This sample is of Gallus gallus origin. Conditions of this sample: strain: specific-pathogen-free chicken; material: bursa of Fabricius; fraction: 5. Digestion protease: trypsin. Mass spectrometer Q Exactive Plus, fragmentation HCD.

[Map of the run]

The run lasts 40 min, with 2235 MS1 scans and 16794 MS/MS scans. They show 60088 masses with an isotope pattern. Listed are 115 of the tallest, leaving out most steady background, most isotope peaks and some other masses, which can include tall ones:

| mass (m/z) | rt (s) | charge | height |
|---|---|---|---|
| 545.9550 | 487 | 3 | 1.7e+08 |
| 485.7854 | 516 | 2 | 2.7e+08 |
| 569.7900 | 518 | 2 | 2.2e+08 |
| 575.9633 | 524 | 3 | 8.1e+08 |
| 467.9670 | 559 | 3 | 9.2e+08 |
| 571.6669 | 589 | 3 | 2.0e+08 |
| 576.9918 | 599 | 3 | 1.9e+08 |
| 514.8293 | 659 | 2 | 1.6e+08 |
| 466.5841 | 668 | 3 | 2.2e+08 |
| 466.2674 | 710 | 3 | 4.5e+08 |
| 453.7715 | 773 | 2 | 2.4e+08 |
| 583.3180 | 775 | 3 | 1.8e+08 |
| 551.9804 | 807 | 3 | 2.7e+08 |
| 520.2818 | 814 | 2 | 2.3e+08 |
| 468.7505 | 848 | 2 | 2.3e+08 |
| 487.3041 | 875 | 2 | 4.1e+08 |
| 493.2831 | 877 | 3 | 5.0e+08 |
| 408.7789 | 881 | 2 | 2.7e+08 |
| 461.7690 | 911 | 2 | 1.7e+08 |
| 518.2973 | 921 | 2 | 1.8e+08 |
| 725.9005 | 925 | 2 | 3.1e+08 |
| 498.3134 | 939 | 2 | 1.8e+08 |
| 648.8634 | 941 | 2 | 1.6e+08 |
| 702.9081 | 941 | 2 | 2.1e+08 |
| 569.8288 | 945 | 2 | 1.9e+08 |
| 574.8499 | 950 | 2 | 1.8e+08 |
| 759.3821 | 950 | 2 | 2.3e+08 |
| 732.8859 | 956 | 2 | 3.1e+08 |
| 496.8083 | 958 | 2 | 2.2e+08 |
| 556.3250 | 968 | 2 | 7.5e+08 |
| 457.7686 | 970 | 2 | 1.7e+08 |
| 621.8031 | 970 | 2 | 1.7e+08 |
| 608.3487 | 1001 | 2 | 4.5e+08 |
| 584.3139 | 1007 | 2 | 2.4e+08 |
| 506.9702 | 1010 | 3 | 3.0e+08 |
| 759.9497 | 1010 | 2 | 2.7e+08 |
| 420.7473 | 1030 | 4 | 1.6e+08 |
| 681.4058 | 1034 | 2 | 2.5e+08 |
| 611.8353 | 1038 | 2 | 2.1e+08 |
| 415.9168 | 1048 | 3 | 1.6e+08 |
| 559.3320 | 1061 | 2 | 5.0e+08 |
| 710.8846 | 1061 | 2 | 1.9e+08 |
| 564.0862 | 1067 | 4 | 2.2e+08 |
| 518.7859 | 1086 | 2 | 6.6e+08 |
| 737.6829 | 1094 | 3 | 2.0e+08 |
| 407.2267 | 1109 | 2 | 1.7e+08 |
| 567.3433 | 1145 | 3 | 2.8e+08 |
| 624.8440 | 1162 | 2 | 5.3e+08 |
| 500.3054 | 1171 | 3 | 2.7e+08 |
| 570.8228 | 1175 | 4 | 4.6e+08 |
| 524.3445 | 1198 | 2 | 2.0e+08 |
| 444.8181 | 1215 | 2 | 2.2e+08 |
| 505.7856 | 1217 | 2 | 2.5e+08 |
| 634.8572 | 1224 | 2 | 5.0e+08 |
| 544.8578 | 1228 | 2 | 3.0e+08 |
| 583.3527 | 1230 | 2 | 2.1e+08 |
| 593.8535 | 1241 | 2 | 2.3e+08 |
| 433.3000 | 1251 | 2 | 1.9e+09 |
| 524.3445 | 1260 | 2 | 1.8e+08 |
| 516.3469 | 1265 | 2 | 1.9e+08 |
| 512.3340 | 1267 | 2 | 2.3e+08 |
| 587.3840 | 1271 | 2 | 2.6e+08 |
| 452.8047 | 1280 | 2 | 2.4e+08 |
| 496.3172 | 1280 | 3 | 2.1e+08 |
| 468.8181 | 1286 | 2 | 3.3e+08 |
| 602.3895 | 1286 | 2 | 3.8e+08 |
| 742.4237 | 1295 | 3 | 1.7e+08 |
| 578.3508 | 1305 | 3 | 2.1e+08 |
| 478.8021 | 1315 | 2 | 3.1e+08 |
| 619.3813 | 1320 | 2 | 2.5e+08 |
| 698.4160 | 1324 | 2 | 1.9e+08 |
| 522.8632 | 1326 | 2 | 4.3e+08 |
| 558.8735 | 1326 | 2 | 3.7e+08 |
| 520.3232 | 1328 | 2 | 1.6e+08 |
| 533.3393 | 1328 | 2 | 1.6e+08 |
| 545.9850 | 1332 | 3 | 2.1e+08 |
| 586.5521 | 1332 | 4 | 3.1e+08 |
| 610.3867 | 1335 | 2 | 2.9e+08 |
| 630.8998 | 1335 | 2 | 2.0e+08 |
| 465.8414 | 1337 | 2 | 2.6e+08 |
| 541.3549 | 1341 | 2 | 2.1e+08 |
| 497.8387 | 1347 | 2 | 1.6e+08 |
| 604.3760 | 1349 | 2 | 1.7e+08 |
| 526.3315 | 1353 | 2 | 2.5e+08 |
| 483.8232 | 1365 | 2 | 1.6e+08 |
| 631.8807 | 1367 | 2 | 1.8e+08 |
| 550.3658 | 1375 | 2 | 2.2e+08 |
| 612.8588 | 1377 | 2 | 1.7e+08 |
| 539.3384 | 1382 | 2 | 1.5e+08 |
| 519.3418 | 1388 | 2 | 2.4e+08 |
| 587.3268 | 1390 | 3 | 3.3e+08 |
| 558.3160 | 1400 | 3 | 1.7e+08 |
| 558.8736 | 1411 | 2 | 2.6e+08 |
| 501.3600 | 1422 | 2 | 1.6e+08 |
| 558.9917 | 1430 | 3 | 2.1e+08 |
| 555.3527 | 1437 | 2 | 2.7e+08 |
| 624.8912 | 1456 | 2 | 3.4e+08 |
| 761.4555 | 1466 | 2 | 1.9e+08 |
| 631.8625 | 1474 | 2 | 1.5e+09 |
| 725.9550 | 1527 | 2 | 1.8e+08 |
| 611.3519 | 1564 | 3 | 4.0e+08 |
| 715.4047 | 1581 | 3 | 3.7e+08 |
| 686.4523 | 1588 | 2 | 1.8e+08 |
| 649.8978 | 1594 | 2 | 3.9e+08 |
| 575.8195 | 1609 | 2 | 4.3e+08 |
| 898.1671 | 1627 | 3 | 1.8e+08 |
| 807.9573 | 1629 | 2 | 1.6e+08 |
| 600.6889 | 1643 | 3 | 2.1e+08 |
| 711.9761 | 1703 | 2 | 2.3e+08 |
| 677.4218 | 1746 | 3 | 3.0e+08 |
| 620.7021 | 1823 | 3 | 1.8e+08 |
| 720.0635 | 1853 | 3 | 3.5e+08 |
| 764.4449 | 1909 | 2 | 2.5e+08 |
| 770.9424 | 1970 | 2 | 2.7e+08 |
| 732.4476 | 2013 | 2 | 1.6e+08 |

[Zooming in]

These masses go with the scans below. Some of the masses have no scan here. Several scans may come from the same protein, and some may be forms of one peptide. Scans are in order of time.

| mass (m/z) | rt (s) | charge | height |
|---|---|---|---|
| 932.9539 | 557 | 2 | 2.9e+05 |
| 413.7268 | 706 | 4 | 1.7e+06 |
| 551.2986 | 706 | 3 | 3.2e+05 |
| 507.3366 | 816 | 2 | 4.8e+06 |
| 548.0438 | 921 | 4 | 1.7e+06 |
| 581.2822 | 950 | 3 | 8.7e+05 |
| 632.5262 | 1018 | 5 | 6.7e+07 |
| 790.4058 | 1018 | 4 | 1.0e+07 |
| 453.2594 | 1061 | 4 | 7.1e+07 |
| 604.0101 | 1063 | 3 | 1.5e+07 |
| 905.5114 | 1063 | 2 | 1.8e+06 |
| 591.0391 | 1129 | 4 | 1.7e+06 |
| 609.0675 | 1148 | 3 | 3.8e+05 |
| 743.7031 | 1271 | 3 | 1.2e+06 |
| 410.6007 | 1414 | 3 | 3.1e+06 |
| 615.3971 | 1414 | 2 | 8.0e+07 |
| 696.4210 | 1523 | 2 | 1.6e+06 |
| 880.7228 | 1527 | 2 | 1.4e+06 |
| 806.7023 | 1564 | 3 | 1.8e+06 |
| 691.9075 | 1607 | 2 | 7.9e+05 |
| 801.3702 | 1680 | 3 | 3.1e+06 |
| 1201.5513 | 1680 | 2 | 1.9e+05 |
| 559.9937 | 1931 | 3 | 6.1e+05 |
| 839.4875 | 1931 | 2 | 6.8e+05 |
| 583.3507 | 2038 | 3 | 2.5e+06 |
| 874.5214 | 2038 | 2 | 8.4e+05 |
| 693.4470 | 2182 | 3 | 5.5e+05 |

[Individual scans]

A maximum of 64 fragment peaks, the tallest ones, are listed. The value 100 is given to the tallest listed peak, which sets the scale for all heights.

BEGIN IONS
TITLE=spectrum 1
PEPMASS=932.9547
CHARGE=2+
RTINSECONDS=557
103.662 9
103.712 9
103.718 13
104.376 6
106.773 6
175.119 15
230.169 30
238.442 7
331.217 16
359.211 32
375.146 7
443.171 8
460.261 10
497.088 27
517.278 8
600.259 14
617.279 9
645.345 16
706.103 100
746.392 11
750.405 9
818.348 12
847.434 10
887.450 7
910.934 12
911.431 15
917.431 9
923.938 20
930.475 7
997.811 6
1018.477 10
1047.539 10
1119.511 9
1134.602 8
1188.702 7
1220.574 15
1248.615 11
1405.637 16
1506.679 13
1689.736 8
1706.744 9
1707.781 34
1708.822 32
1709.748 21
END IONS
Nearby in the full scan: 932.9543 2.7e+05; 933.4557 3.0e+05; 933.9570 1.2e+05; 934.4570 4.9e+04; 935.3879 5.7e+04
Fragment matches:
y1 175.119
y5 617.279
y7 818.348
y8 917.431
y9 1018.477
y10 1119.511
y11 1220.574
y13 1405.637
y14 1506.679
b1 359.211
b2 460.261
b3 517.278
b4 645.345
b5 746.392
b6 847.434
b8 1047.539
b9 1134.602
b10 1248.615
y3-NH3 375.146
y5-NH3 600.259
b7-H2O 930.475
a1 331.217
precursor-H2O++ 923.938
internal PQGC[Carbamidomethyl] 443.171
intact tag 230.169
Top hit: [TMT6plex]-ETGQTTTVSNPQGC[Carbamidomethyl]R (very strong)
Source protein: Interferon regulatory factor 6 (IRF6, A0A8V1AAI9)

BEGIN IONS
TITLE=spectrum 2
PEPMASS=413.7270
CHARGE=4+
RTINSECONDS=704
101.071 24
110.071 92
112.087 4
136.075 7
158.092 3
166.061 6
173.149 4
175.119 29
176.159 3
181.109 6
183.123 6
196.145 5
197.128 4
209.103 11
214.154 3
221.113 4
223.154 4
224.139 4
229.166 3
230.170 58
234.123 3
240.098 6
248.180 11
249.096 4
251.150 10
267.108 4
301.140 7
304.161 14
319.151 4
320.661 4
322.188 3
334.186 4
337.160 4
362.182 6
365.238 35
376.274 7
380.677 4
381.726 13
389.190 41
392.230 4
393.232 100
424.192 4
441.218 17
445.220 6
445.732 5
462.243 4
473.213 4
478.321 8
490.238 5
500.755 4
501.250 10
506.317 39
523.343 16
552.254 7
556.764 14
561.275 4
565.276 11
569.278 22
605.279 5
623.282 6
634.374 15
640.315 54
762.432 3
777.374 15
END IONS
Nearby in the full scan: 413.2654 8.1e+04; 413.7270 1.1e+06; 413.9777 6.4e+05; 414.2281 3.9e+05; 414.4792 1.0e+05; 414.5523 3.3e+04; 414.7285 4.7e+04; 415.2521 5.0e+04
Fragment matches:
y1 175.119
y2 304.161
y3 441.218
y3++ 221.113
y4 569.278
y5 640.315
y5++ 320.661
y6 777.374
y6++ 389.190
y7++ 445.732
b1 393.232
b2 506.317
b3 634.374
b4 762.432
y1-NH3 158.092
y3-NH3 424.192
y4-NH3 552.254
y5-NH3 623.282
y6-NH3++ 380.677
y8-H2O++ 500.755
y8-NH3++ 501.250
y9-NH3++ 565.276
a1 365.238
a2 478.321
internal HA-CO 181.109
internal HA 209.103
internal LH-CO 223.154
internal HE-H2O 249.096
internal LH 251.150
internal HE 267.108
internal LHA 322.188
internal HAQ 337.160
imm(Q) 101.071
imm(H) 110.071
imm(R-NH3) 112.087
imm(Y) 136.075
intact tag 230.170
Top hit: [TMT6plex]-YLQQLHAQHER (very strong)
Source protein: Deoxyguanosine kinase (DGUOK, A0A8V0ZF03)

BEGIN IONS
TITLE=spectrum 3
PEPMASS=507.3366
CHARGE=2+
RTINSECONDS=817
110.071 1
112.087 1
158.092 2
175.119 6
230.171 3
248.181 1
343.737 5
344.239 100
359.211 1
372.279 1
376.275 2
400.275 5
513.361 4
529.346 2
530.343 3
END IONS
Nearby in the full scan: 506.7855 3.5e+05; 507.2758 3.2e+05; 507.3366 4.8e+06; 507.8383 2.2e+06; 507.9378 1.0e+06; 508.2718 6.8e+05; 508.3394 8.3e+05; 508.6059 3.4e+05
Fragment matches: -
Top hit: no reliable match

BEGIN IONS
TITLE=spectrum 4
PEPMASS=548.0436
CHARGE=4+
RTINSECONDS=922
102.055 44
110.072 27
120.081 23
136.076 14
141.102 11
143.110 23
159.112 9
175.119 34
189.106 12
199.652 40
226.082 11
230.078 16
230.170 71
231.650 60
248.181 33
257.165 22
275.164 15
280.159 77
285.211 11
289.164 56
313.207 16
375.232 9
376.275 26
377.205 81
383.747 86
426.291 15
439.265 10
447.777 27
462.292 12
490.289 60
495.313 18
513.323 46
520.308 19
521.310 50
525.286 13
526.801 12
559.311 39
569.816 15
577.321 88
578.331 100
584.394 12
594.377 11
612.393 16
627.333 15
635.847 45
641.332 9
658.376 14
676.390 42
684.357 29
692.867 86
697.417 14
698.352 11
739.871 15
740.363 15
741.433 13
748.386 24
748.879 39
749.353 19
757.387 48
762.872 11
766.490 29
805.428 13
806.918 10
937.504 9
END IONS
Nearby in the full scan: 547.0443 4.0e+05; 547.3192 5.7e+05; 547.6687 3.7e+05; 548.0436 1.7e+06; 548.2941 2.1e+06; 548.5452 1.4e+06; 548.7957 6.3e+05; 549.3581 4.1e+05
Fragment matches:
y1 175.119
y4 766.490
y4++ 383.747
y5++ 447.777
y6++ 521.310
y7++ 578.331
y8++ 635.847
y9++ 692.867
y10++ 757.387
y11++ 806.918
b1 377.205
b2 490.289
b3 577.321
b4 676.390
b5 805.428
y4-NH3++ 375.232
y5-NH3++ 439.265
y7-NH3++ 569.816
y8-NH3++ 627.333
y9-NH3++ 684.357
y10-H2O++ 748.386
y10-NH3++ 748.879
b2-CH4SO 426.291
b3-CH4SO 513.323
b3-H2O 559.311
b4-CH4SO 612.393
b4-H2O 658.376
b5-CH4SO 741.433
a2 462.292
internal ND 230.078
imm(E) 102.055
imm(H) 110.072
imm(F) 120.081
intact tag 230.170
Top hit: [TMT6plex]-M[Oxidation]ISVENDNFQPHK[TMT6plex]R (very strong)
Source protein: Nidogen 1 (NID1, A0A8V0Y357)

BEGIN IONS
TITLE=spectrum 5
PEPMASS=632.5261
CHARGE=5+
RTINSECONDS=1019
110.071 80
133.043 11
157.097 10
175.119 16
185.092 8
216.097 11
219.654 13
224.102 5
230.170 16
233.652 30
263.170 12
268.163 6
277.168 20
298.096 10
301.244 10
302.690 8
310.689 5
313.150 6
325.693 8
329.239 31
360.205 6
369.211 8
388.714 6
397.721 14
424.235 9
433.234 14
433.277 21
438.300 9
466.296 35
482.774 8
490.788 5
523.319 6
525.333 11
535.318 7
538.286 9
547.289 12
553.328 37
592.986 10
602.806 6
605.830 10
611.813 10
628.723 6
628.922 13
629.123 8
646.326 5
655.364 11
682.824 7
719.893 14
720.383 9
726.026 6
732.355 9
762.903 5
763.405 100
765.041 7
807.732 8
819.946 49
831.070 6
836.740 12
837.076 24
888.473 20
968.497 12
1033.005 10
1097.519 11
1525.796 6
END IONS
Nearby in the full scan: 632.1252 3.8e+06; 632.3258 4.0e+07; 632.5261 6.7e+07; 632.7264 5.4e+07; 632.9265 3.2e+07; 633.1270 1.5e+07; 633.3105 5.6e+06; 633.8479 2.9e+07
Fragment matches:
y1 175.119
y5++ 433.277
y6++ 490.788
y8++ 605.830
y9++ 655.364
y10++ 719.893
y11 1525.796
y11++ 763.405
y12++ 819.946
y13++ 888.473
y14++ 968.497
y15++ 1033.005
y16++ 1097.519
y17+++ 765.041
y19+++ 807.732
y20+++ 836.740
b1 329.239
b2 466.296
b2++ 233.652
b3 553.328
b3++ 277.168
b4++ 325.693
b5++ 369.211
b6++ 397.721
b7++ 433.234
b8++ 482.774
b9++ 547.289
b10++ 611.813
b3-H2O 535.318
b3-H2O++ 268.163
b5-H2O++ 360.205
b6-H2O++ 388.714
b7-H2O++ 424.235
b9-H2O++ 538.286
b10-H2O++ 602.806
b11-H2O++ 682.824
a1 301.244
a2 438.300
a3 525.333
precursor-H2O^5 628.723
precursor-NH3^5 628.922
internal SP-CO 157.097
internal SP 185.092
internal SGA 216.097
internal C[Carbamidomethyl]H 298.096
internal PSGA 313.150
imm(H) 110.071
imm(C(cam)) 133.043
intact tag 230.170
precursor-NH3^5 isotope 629.123
y20+++ isotope 837.076
Top hit: [TMT6plex]-VHSPSGAVEEC[Carbamidomethyl]HISEVTEDK[TMT6plex]YAVR at M+1 (very strong)
Source protein: Filamin (Q90WF1)

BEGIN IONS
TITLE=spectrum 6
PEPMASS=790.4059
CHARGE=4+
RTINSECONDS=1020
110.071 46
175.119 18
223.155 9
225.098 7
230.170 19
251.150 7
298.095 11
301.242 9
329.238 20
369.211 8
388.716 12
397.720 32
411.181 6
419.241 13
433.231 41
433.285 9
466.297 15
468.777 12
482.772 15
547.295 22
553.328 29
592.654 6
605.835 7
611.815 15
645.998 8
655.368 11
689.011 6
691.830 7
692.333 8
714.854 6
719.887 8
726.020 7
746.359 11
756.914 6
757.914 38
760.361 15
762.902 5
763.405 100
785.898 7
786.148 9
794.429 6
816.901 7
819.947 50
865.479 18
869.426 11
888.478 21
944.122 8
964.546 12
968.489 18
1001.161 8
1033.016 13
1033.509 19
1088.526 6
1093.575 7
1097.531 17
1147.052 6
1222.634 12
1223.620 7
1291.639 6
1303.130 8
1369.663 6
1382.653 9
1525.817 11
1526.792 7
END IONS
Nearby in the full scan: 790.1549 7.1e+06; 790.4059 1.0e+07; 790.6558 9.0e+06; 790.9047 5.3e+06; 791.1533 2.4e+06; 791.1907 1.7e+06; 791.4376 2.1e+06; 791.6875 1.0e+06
Fragment matches:
y1 175.119
y8++ 605.835
y9++ 655.368
y10++ 719.887
y11 1525.817
y11++ 763.405
y12++ 819.947
y13++ 888.478
y13+++ 592.654
y14++ 968.489
y14+++ 645.998
y15++ 1033.016
y15+++ 689.011
y16++ 1097.531
y21++ 1303.130
b1 329.238
b2 466.297
b3 553.328
b5++ 369.211
b6 794.429
b6++ 397.720
b7 865.479
b8 964.546
b8++ 482.772
b9 1093.575
b9++ 547.295
b10 1222.634
b10++ 611.815
b11 1382.653
b11++ 691.830
b12++ 760.361
b13++ 816.901
y16-H2O++ 1088.526
b6-H2O++ 388.716
a1 301.242
precursor-NH3++++ 785.898
internal HI-CO 223.155
internal HS 225.098
internal HI 251.150
internal C[Carbamidomethyl]H 298.095
internal C[Carbamidomethyl]HI 411.181
imm(H) 110.071
intact tag 230.170
b11++ isotope 692.333
precursor-NH3++++ isotope 786.148
y15++ isotope 1033.509
Top hit: [TMT6plex]-VHSPSGAVEEC[Carbamidomethyl]HISEVTEDK[TMT6plex]YAVR at M+1 (very strong)
Source protein: Filamin (Q90WF1)

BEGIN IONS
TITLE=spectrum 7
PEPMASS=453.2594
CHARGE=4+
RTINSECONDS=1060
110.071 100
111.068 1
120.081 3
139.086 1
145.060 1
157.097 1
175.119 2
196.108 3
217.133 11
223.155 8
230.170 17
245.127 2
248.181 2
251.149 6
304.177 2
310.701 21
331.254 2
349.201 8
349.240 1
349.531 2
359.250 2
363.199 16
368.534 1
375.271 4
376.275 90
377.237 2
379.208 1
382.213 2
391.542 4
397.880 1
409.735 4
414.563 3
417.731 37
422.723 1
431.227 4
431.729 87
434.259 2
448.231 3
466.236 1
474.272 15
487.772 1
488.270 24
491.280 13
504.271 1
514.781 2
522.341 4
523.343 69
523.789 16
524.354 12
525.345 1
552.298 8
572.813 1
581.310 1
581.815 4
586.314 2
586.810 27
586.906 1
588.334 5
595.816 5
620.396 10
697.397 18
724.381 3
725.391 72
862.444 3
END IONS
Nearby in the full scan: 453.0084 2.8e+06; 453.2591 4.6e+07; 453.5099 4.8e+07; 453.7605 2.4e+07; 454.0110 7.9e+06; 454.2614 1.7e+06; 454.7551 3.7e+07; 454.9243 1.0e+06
Fragment matches:
y1 376.275
y2 523.343
y3 620.396
y3++ 310.701
b1 377.237
b2 434.259
b3 491.280
b4 588.334
b5 725.391
b5++ 363.199
b6 862.444
b6++ 431.729
b7++ 488.270
b8++ 523.789
b8+++ 349.531
b9++ 552.298
b9+++ 368.534
b10++ 595.816
y1-NH3 359.250
y6-NH3++ 409.735
b6-H2O++ 422.723
b8-H2O++ 514.781
b10-H2O++ 586.810
a1 349.240
a5 697.397
internal GS 145.060
internal PF-CO 217.133
internal HI-CO 223.155
internal PF 245.127
internal HI 251.149
internal HIAG 379.208
imm(H) 110.071
imm(F) 120.081
intact tag 230.170
Top hit: [TMT6plex]-FGGPHHIAGSPFK[TMT6plex] (very strong)
Source protein: Filamin (Q90WF1)

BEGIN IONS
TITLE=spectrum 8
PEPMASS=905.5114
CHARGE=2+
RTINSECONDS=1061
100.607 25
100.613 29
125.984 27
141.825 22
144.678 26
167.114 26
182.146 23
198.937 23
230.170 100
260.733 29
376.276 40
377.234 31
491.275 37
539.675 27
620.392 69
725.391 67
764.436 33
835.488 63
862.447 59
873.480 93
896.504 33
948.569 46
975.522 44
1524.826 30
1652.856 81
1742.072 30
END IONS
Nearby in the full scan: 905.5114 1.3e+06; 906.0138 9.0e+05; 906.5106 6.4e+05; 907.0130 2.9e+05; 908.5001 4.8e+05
The same neutral mass as scan 7, at another charge and at about the same time. Shared peaks include scan 7's b1, b3, b5, b6, y1 and y3.
Fragment matches:
y1 376.276
y3 620.392
y5 764.436
y6 835.488
y7 948.569
b1 377.234
b3 491.275
b5 725.391
b6 862.447
b7 975.522
precursor-H2O++ 896.504
intact tag 230.170
Top hit: [TMT6plex]-FGGPHHIAGSPFK[TMT6plex] (very strong)
Source protein: Filamin (Q90WF1)

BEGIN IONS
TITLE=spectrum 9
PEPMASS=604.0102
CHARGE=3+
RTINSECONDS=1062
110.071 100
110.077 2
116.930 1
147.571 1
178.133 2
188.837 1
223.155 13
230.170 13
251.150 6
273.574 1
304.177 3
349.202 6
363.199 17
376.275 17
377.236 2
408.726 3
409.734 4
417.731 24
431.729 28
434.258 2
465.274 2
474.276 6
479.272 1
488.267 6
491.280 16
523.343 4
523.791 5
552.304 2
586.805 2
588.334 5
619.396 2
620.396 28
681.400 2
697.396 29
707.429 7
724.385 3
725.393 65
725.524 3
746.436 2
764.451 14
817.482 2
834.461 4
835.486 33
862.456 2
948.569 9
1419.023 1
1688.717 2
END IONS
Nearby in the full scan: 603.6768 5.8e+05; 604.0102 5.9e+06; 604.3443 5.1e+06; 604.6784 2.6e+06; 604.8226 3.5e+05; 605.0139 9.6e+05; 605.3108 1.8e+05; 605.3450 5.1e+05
Same neutral mass as scan 7, at another charge and at about the same time. Recurring here: scan 7's b6, b6++, b7++, b8++, b9++, y1, y2 and y3.
Fragment matches:
y1 376.275
y2 523.343
y3 620.396
y4 707.429
y5 764.451
y6 835.486
y7 948.569
b1 377.236
b2 434.258
b3 491.280
b4 588.334
b5 725.393
b5++ 363.199
b6 862.456
b6++ 431.729
b7++ 488.267
b8++ 523.791
b9++ 552.304
y5-H2O 746.436
y6-H2O 817.482
y6-NH3++ 409.734
b10-H2O++ 586.805
a5 697.396
a6 834.461
internal HI-CO 223.155
internal HI 251.150
imm(H) 110.071
intact tag 230.170
Top hit: [TMT6plex]-FGGPHHIAGSPFK[TMT6plex] (very strong)
Source protein: Filamin (Q90WF1)

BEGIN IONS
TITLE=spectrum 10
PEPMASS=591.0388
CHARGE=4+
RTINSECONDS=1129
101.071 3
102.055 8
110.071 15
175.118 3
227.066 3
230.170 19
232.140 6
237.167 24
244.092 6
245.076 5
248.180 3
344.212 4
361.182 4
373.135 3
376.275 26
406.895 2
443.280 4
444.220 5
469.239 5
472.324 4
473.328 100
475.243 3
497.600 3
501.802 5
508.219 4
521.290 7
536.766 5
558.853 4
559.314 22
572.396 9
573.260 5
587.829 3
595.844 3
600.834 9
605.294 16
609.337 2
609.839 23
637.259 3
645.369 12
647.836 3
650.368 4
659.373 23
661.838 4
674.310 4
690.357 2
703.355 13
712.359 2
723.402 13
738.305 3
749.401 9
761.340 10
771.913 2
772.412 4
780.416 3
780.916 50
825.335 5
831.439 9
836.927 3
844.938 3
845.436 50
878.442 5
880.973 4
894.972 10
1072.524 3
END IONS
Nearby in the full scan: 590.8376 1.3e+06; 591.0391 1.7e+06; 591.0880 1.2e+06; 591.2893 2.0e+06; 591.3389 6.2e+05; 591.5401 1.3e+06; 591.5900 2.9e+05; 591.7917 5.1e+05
Fragment matches:
y1 175.118
y2 232.140
y3 361.182
y4 508.219
y5 637.259
y6 738.305
y7 825.335
b3 521.290
b5 749.401
b6 878.442
b8 1072.524
b8++ 536.766
b9++ 605.294
b10++ 661.838
b11++ 712.359
b11+++ 475.243
y4-CH4SO 444.220
y5-CH4SO 573.260
y6-CH4SO 674.310
y7-CH4SO 761.340
b11-H2O++ 703.355
imm(E) 102.055
imm(H) 110.071
intact tag 230.170
Top hit: [TMT6plex]-FSGIDEHGHLTISTEM[Oxidation]EGR (very strong)
Source protein: Nidogen 1 (NID1, A0A8V0Y357)

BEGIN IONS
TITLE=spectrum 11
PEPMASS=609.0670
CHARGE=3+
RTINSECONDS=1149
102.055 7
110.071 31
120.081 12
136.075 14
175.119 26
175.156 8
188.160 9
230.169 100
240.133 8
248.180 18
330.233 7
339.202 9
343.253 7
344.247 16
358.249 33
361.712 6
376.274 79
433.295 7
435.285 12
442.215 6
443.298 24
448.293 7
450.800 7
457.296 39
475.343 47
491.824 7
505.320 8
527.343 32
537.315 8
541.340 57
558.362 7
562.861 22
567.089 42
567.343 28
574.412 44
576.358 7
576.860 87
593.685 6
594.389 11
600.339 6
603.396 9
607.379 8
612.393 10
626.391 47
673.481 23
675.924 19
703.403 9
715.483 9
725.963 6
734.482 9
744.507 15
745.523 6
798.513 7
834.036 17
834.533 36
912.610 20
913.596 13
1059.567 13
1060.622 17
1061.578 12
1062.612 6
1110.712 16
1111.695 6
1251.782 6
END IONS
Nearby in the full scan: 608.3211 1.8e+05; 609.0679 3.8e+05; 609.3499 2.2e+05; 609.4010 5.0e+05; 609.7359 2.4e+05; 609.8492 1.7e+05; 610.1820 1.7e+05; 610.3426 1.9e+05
Fragment matches:
y1 376.274
y2 475.343
y3 574.412
y4 673.481
y5 744.507
y7 912.610
y9 1110.712
y10++ 734.482
b2 715.483
b2++ 358.249
b4 913.596
b4++ 457.296
b6++ 541.340
b7++ 576.860
b8 1251.782
b8++ 626.391
b9++ 675.924
y6-NH3 798.513
y10-NH3++ 725.963
b4-H2O++ 448.293
a1 330.233
precursor-NH3+++ 603.396
internal PAA 240.133
internal PAAV 339.202
intact tag 230.169
Top hit: [TMT6plex]-QK[TMT6plex]PTPAAVVVK[TMT6plex] (very strong)
Source protein: Gse1 coiled-coil protein (GSE1, A0A8V0XWG7)

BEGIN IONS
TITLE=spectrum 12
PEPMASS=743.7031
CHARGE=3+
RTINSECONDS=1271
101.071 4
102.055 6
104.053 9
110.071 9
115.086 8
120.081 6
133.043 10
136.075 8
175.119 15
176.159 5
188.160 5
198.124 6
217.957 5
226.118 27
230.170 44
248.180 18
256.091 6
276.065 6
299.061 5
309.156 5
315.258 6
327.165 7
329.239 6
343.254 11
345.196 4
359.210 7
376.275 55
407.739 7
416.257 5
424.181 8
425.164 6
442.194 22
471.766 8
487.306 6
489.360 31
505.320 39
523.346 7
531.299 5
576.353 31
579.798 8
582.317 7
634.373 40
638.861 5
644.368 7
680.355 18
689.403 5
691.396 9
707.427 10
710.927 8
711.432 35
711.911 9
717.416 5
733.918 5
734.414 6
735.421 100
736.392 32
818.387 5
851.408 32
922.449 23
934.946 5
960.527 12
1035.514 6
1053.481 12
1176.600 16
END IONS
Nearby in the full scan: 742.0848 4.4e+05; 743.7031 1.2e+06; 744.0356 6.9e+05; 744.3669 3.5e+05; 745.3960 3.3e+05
Fragment matches:
y1 376.275
y2 505.320
y3 576.353
y4 736.392
y5 851.408
y6 922.449
y7 1053.481
b1 343.254
b3 634.373
b4 735.421
b6 960.527
b8 1176.600
y2-H2O 487.306
b4-H2O 717.416
a1 315.258
a4 707.427
internal PQ-CO 198.124
internal PQ 226.118
internal DC[Carbamidomethyl] 276.065
internal QTP-H2O 309.156
internal QTP 327.165
internal PQTD 442.194
imm(Q) 101.071
imm(E) 102.055
imm(M) 104.053
imm(C(cam)) 133.043
imm(Y) 136.075
intact tag 230.170
Top hit: [TMT6plex]-LYQTPQTDMADC[Carbamidomethyl]AEK[TMT6plex] (very strong)
Source protein: Neurofibromin (NF1, A0A8V1ADH8)

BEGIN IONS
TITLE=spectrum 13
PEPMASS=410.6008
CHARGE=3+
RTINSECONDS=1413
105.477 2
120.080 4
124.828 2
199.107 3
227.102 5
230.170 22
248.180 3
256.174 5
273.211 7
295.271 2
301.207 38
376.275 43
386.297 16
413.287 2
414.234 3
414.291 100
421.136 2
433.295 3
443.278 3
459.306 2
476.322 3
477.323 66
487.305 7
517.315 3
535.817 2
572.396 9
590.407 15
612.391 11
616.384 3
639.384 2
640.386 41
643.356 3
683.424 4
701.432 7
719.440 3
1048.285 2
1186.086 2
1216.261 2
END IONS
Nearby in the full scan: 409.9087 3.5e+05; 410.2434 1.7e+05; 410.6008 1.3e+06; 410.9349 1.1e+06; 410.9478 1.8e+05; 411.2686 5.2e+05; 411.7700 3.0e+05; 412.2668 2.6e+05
Fragment matches:
y1 376.275
y2 477.323
y3 590.407
b1 301.207
b2 414.291
b4 640.386
y3-H2O 572.396
y4-H2O 701.432
a1 273.211
a2 386.297
a4 612.391
internal PE-CO 199.107
internal PE 227.102
intact tag 230.170
Top hit: [TMT6plex]-AIPELTK[TMT6plex] (very strong)
Source protein: Junction plakoglobin (JUP, A0A8V0ZIZ1)

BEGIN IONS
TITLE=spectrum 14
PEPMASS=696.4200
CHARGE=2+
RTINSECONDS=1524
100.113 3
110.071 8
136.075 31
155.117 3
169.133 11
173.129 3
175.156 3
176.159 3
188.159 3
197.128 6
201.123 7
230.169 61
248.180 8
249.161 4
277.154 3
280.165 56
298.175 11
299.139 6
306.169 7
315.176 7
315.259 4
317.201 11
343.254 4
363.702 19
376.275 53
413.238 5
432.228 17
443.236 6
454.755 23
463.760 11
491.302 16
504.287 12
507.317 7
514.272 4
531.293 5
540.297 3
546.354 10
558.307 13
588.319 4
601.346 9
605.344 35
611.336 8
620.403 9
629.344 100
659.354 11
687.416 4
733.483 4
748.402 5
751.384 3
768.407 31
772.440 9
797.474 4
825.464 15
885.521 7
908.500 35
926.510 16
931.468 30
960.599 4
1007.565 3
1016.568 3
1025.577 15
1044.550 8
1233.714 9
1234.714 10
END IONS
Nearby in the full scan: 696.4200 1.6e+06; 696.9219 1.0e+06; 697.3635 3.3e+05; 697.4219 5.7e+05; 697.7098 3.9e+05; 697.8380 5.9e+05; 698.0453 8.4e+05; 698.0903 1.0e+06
Fragment matches:
y1 376.275
y2 507.317
y3 620.403
y4 733.483
y6 960.599
b1 317.201
b2 432.228
b3 531.293
b4 659.354
b5 772.440
b6 885.521
b7 1016.568
precursor-H2O++ 687.416
intact tag 230.169
Top hit: [TMT6plex]-SDVQILMK[TMT6plex] (very strong)
Source protein: Box C/D snoRNA protein 1 (ZNHIT6, A0A8V0ZS18)

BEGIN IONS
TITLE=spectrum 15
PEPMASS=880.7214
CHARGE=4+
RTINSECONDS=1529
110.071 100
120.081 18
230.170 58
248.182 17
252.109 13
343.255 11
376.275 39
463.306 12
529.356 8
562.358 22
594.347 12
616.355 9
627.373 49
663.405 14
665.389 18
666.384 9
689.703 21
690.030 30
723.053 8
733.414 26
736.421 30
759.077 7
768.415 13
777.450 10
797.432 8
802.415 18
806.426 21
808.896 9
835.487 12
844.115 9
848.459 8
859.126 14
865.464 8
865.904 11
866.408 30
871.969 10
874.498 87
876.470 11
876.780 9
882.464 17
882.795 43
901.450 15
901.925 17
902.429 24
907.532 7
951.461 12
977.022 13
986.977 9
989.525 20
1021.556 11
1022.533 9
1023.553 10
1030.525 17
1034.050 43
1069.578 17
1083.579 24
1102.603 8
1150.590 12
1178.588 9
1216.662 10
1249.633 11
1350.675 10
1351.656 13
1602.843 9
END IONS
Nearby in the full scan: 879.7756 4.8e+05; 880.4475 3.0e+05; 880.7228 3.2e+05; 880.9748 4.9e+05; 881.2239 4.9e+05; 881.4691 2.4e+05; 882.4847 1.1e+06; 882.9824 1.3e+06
Fragment matches:
y1 376.275
y2 562.358
y3 663.405
y4 777.450
y5 874.498
y6 989.525
y7 1102.603
y8 1216.662
b1 343.255
b6++ 627.373
b8++ 733.414
b13++ 977.022
b14++ 1034.050
b14+++ 689.703
b15++ 1083.579
b16+++ 768.415
b17+++ 806.426
b18+++ 844.115
b19+++ 882.464
internal HN 252.109
imm(H) 110.071
intact tag 230.170
b14+++ isotope 690.030
b19+++ isotope 882.795
Top hit: [TMT6plex]-IETWHK[TMT6plex]PDLGTSENVHNLDPNTWK[TMT6plex] at M+1 (very strong)
Source protein: Phosphatidylinositol transfer protein beta isoform (RCJMB04_22n3, Q5ZIY2)

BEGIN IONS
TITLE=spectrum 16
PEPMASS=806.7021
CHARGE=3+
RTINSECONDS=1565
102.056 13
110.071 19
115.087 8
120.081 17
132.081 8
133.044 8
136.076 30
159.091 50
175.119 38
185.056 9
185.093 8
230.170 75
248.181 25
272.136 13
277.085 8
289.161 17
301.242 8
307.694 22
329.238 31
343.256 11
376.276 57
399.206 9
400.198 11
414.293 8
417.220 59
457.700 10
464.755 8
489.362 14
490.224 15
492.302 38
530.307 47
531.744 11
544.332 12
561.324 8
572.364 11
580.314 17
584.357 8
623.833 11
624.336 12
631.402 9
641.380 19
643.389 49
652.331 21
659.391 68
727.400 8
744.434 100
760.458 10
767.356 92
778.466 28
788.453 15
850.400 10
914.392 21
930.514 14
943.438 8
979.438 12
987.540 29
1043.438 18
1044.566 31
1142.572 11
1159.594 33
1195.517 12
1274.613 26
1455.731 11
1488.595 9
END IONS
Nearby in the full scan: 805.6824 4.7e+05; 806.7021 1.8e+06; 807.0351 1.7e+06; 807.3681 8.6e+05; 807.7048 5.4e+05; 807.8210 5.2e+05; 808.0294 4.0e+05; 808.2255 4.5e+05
Fragment matches:
y1 175.119
y2 289.161
y3 417.220
y4 530.307
y5 643.389
y6 744.434
y7 930.514
y8 987.540
y9 1044.566
y10 1159.594
y11 1274.613
b1 329.238
b2 492.302
b3 652.331
b4 767.356
b5 914.392
b6 1043.438
b11 1488.595
y2-NH3 272.136
y3-H2O 399.206
y3-NH3 400.198
y6-NH3 727.400
y10-NH3 1142.572
b5-CH4SO 850.400
b6-CH4SO 979.438
b8-CH4SO 1195.517
a1 301.242
a3 624.336
internal M[Oxidation]E 277.085
imm(E) 102.056
imm(C(cam)) 133.044
imm(Y) 136.076
imm(W) 159.091
intact tag 230.170
Top hit: [TMT6plex]-VYC[Carbamidomethyl]DM[Oxidation]ETDN[Deamidated]GGWTLIQNR (very strong)
Source protein: Fibrinogen beta chain (FGB, Q02020)

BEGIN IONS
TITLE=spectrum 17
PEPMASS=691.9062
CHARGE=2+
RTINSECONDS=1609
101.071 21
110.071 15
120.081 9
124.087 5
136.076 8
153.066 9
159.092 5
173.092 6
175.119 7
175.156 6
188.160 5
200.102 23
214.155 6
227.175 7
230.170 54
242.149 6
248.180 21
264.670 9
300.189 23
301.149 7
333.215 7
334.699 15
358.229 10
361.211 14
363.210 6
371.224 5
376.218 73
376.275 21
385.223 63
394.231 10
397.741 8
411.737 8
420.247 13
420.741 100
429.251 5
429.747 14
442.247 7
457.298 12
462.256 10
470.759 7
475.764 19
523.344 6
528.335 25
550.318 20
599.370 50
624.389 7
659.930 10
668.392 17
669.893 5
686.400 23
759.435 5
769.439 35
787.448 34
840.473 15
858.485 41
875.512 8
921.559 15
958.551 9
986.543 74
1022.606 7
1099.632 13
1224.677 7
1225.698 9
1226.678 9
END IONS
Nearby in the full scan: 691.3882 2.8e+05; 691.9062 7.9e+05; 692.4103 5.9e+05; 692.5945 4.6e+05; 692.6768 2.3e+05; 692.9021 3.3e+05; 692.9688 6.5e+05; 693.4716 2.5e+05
Fragment matches:
y1 376.275
y2 523.344
y3 624.389
y6 921.559
y7 1022.606
b1 361.211
b2 462.256
a1 333.215
imm(F) 120.081
intact tag 230.170
Top hit: [TMT6plex]-MTPSLTFK[TMT6plex] (strong)
Source protein: Neurofibromin (NF1, A0A8V1ADH8)

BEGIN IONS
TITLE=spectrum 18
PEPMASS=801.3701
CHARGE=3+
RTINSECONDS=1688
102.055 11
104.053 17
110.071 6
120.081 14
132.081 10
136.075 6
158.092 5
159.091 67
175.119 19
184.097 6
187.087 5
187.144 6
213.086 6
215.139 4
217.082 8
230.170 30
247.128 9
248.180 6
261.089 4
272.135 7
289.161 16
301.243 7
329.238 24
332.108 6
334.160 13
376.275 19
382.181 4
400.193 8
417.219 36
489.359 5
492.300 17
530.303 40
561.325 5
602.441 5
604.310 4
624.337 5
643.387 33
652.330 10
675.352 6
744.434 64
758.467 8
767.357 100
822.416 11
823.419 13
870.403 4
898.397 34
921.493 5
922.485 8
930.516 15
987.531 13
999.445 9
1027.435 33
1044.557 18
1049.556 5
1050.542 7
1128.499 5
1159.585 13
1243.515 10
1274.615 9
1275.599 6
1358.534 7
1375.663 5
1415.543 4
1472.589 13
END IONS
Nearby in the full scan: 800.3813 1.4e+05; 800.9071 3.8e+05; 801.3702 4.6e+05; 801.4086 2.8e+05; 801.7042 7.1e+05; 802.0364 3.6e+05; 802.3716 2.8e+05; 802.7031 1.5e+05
Against scan 16, the neutral mass is about 16.00 Da lighter. Shared peaks include that scan's y4, y5, y6, y7, y8, y9, y10 and y11. Shifted by that mass: scan 16's b5 to 898.397, b6 to 1027.435, b11 to 1472.589.
Fragment matches:
y1 175.119
y2 289.161
y3 417.219
y4 530.303
y5 643.387
y6 744.434
y7 930.516
y8 987.531
y9 1044.557
y10 1159.585
y11 1274.615
y12 1375.663
b1 329.238
b2 492.300
b3 652.330
b4 767.357
b5 898.397
b6 1027.435
b8 1243.515
b9 1358.534
b11 1472.589
y1-NH3 158.092
y2-NH3 272.135
y3-NH3 400.193
a1 301.243
a3 624.337
a5 870.403
a6 999.445
internal TL-CO 187.144
internal TL 215.139
internal TD 217.082
internal ME 261.089
internal TDN[Deamidated] 332.108
imm(E) 102.055
imm(M) 104.053
imm(Y) 136.075
imm(W) 159.091
intact tag 230.170
Top hit: [TMT6plex]-VYC[Carbamidomethyl]DMETDN[Deamidated]GGWTLIQNR (very strong)
Source protein: Fibrinogen beta chain (FGB, Q02020)

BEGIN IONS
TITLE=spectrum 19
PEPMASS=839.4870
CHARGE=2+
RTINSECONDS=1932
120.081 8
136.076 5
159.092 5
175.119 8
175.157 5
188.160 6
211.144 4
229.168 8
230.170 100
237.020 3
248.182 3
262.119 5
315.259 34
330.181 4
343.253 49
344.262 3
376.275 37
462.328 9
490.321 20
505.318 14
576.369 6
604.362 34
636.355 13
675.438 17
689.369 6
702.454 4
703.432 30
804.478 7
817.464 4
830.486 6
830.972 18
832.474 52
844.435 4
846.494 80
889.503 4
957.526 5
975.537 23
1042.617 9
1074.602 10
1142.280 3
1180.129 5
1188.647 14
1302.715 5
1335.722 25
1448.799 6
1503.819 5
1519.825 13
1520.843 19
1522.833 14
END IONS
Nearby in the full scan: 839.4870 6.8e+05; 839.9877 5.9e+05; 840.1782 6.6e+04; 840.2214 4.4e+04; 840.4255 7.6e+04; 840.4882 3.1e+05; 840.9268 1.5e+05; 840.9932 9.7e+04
Fragment matches:
y1 376.275
y2 505.318
y3 636.355
y5 846.494
y6 975.537
y7 1074.602
y8 1188.647
y9 1335.722
b1 343.253
b2 490.321
b3 604.362
b4 703.432
b5 832.474
b7 1042.617
y6-H2O 957.526
a1 315.259
a2 462.328
a3 576.369
a4 675.438
a5 804.478
precursor-H2O++ 830.486
precursor-NH3++ 830.972
internal PL 211.144
internal FN 262.119
imm(F) 120.081
intact tag 230.170
Top hit: [TMT6plex]-IFNVEPLMEK[TMT6plex] (very strong)
Source protein: WD repeat domain 45 (WDR45, A0A8V0X418)

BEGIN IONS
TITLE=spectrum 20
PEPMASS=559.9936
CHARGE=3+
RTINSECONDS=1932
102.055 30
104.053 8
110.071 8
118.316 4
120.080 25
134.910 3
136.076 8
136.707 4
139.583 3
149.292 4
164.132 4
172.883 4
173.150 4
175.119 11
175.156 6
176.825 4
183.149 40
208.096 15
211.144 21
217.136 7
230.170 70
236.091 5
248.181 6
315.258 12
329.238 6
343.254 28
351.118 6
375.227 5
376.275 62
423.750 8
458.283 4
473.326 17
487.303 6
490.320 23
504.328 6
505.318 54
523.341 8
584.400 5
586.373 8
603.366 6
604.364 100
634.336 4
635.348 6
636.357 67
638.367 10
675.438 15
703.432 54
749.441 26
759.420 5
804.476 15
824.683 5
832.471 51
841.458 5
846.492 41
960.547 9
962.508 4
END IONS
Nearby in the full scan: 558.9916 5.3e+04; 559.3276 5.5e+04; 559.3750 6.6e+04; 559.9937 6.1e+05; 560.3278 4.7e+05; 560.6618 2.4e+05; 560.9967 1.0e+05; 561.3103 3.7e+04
Same neutral mass as scan 19, at another charge and at about the same time. Recurring here: that scan's b2, b3, b4, b5, y1, y2, y3 and y5.
Fragment matches:
y1 376.275
y2 505.318
y3 636.357
y4 749.441
y4++ 375.227
y5 846.492
y5++ 423.750
b1 343.254
b2 490.320
b3 604.364
b4 703.432
b5 832.471
y2-H2O 487.303
a1 315.258
a4 675.438
a5 804.476
internal PL-CO 183.149
internal PL 211.144
imm(E) 102.055
imm(M) 104.053
imm(F) 120.080
intact tag 230.170
Top hit: [TMT6plex]-IFNVEPLMEK[TMT6plex] (very strong)
Source protein: WD repeat domain 45 (WDR45, A0A8V0X418)

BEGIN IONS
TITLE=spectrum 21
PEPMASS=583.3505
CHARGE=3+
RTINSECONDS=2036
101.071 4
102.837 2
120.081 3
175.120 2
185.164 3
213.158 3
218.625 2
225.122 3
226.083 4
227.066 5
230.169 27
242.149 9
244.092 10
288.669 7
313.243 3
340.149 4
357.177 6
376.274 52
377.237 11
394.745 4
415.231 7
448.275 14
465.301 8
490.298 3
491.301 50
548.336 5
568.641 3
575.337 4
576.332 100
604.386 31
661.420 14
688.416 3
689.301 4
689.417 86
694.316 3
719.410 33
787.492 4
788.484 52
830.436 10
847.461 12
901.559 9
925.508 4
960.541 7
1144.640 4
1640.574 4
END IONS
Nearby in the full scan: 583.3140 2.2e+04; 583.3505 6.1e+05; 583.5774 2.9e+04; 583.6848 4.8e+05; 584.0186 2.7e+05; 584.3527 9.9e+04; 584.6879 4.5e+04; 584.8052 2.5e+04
Fragment matches:
y1 376.274
y2 491.301
y3 604.386
y4 719.410
y5 847.461
y6 960.541
b1 377.237
b2 448.275
b3 576.332
b4 689.417
b5 788.484
b6 901.559
b8 1144.640
y5-NH3 830.436
y5-H2O++ 415.231
a3 548.336
a4 661.420
internal IV-CO 185.164
internal IV 213.158
internal QI 242.149
internal QD 244.092
internal LQD 357.177
imm(Q) 101.071
imm(F) 120.081
intact tag 230.169
Top hit: [TMT6plex]-FAQIVLQDLDK[TMT6plex] (very strong)
Source protein: Heat shock protein family A (Hsp70) member 14 (HSPA14, A0A8V0XNV2)

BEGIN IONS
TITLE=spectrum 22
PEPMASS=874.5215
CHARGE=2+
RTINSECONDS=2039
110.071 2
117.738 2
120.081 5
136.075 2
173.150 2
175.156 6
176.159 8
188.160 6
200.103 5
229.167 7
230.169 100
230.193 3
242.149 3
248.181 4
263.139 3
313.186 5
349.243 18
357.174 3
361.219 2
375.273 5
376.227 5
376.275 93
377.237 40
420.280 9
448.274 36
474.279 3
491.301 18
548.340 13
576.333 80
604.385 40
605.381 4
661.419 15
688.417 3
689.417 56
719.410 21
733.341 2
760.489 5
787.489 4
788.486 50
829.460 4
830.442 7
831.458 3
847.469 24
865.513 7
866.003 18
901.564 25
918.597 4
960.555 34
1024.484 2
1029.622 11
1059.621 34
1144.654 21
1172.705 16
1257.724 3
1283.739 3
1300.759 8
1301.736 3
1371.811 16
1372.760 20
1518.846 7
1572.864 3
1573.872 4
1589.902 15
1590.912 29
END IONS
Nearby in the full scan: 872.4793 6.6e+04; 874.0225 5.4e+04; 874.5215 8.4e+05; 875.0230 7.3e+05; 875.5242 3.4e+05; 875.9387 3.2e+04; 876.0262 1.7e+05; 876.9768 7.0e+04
The same neutral mass as scan 21, at another charge and at about the same time. Recurring here: scan 21's b6, b8, y1, y2, y3, y4, y5 and y6.
Fragment matches:
y1 376.275
y2 491.301
y3 604.385
y4 719.410
y5 847.469
y6 960.555
y7 1059.621
y8 1172.705
y9 1300.759
y10 1371.811
b1 377.237
b2 448.274
b3 576.333
b4 689.417
b5 788.486
b6 901.564
b7 1029.622
b8 1144.654
b9 1257.724
b10 1372.760
y2-NH3 474.279
y5-H2O 829.460
y5-NH3 830.442
y9-NH3 1283.739
a1 349.243
a2 420.280
a3 548.340
a4 661.419
a5 760.489
precursor-H2O++ 865.513
precursor-NH3++ 866.003
internal AQ 200.103
internal QI 242.149
internal AQI 313.186
internal LQD 357.174
imm(F) 120.081
intact tag 230.169
Top hit: [TMT6plex]-FAQIVLQDLDK[TMT6plex] (very strong)
Source protein: Heat shock protein family A (Hsp70) member 14 (HSPA14, A0A8V0XNV2)

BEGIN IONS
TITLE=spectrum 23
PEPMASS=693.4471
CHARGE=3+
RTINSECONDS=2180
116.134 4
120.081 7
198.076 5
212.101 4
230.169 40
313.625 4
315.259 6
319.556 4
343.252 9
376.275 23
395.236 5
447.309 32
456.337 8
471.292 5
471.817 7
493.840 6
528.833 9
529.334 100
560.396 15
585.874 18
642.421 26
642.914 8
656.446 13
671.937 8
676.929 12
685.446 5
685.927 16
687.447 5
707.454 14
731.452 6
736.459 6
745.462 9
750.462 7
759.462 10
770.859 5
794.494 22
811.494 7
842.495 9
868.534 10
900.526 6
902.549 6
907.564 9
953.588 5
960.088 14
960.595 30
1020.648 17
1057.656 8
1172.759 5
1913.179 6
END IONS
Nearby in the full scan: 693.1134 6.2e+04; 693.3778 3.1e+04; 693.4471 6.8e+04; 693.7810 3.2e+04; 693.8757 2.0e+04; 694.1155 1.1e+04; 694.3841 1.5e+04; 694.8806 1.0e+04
Fragment matches:
y1 376.275
y2 447.309
y3 560.396
y4 707.454
y5 794.494
y6 907.564
y7 1020.648
y10++ 811.494
b1 343.252
b2 456.337
b4++ 471.817
b5 1057.656
b5++ 529.334
b6++ 585.874
b7++ 642.421
b8++ 685.927
b9++ 759.462
b8-H2O++ 676.929
b9-H2O++ 750.462
a1 315.259
precursor-NH3+++ 687.447
imm(F) 120.081
intact tag 230.169
Top hit: [TMT6plex]-ILK[TMT6plex]EDILSFLAK[TMT6plex] at M+1 (very strong)
Source protein: Dihydrolipoamide acetyltransferase component of pyruvate dehydrogenase complex (DBT, A0A8V1A234)

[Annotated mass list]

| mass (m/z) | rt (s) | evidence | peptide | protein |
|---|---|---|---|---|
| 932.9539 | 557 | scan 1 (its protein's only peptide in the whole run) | [TMT6plex]-ETGQTTTVSNPQGC[Carbamidomethyl]R | IRF6 (rests on one peptide) |
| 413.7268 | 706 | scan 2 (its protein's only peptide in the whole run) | [TMT6plex]-YLQQLHAQHER | DGUOK (rests on one peptide) |
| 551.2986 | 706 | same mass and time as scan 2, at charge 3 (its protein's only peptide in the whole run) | [TMT6plex]-YLQQLHAQHER | DGUOK (rests on one peptide) |
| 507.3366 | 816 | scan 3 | not assigned | - |
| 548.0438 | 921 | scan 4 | [TMT6plex]-M[Oxidation]ISVENDNFQPHK[TMT6plex]R | NID1 |
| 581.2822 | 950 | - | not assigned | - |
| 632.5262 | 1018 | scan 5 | [TMT6plex]-VHSPSGAVEEC[Carbamidomethyl]HISEVTEDK[TMT6plex]YAVR at M+1 | Filamin (Q90WF1) |
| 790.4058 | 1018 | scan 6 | [TMT6plex]-VHSPSGAVEEC[Carbamidomethyl]HISEVTEDK[TMT6plex]YAVR at M+1 | Filamin (Q90WF1) |
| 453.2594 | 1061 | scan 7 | [TMT6plex]-FGGPHHIAGSPFK[TMT6plex] | Filamin (Q90WF1) |
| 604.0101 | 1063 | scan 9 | [TMT6plex]-FGGPHHIAGSPFK[TMT6plex] | Filamin (Q90WF1) |
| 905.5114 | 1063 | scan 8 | [TMT6plex]-FGGPHHIAGSPFK[TMT6plex] | Filamin (Q90WF1) |
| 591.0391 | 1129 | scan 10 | [TMT6plex]-FSGIDEHGHLTISTEM[Oxidation]EGR | NID1 |
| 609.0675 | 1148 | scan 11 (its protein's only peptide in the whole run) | [TMT6plex]-QK[TMT6plex]PTPAAVVVK[TMT6plex] | GSE1 (rests on one peptide) |
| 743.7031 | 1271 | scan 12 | [TMT6plex]-LYQTPQTDMADC[Carbamidomethyl]AEK[TMT6plex] | NF1 |
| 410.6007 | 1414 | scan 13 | [TMT6plex]-AIPELTK[TMT6plex] | JUP |
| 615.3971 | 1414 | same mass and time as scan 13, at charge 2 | [TMT6plex]-AIPELTK[TMT6plex] | JUP |
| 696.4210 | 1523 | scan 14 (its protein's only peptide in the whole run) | [TMT6plex]-SDVQILMK[TMT6plex] | ZNHIT6 (rests on one peptide) |
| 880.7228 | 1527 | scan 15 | [TMT6plex]-IETWHK[TMT6plex]PDLGTSENVHNLDPNTWK[TMT6plex] at M+1 | Phosphatidylinositol transfer protein beta isoform (Q5ZIY2) |
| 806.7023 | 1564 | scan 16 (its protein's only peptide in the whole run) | [TMT6plex]-VYC[Carbamidomethyl]DM[Oxidation]ETDN[Deamidated]GGWTLIQNR | FGB (rests on one peptide) |
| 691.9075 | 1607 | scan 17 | [TMT6plex]-MTPSLTFK[TMT6plex] | NF1 |
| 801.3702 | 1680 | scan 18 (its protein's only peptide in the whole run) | [TMT6plex]-VYC[Carbamidomethyl]DMETDN[Deamidated]GGWTLIQNR | FGB (rests on one peptide) |
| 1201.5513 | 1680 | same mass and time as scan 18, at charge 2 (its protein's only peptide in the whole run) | [TMT6plex]-VYC[Carbamidomethyl]DMETDN[Deamidated]GGWTLIQNR | FGB (rests on one peptide) |
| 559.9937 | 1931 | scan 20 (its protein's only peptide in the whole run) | [TMT6plex]-IFNVEPLMEK[TMT6plex] | WDR45 (rests on one peptide) |
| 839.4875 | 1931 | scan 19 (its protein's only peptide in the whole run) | [TMT6plex]-IFNVEPLMEK[TMT6plex] | WDR45 (rests on one peptide) |
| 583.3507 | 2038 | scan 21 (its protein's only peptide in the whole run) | [TMT6plex]-FAQIVLQDLDK[TMT6plex] | HSPA14 (rests on one peptide) |
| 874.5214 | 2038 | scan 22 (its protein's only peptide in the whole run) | [TMT6plex]-FAQIVLQDLDK[TMT6plex] | HSPA14 (rests on one peptide) |
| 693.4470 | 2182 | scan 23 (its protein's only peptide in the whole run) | [TMT6plex]-ILK[TMT6plex]EDILSFLAK[TMT6plex] at M+1 | DBT (rests on one peptide) |

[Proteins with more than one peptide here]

- Scans 4 and 10: 2 peptides of Nidogen 1 (NID1, A0A8V0Y357). These scans cover residues 543-561 and 1183-1196 of its 1251 residues.
- Scans 5, 6, 7, 8 and 9: 2 peptides of Filamin (Q90WF1). These scans cover residues 2317-2340 and 2450-2462 of its 2610 residues.
- Scans 12 and 17: 2 peptides of Neurofibromin (NF1, A0A8V1ADH8). These scans cover residues 234-248 and 462-469 of its 2850 residues.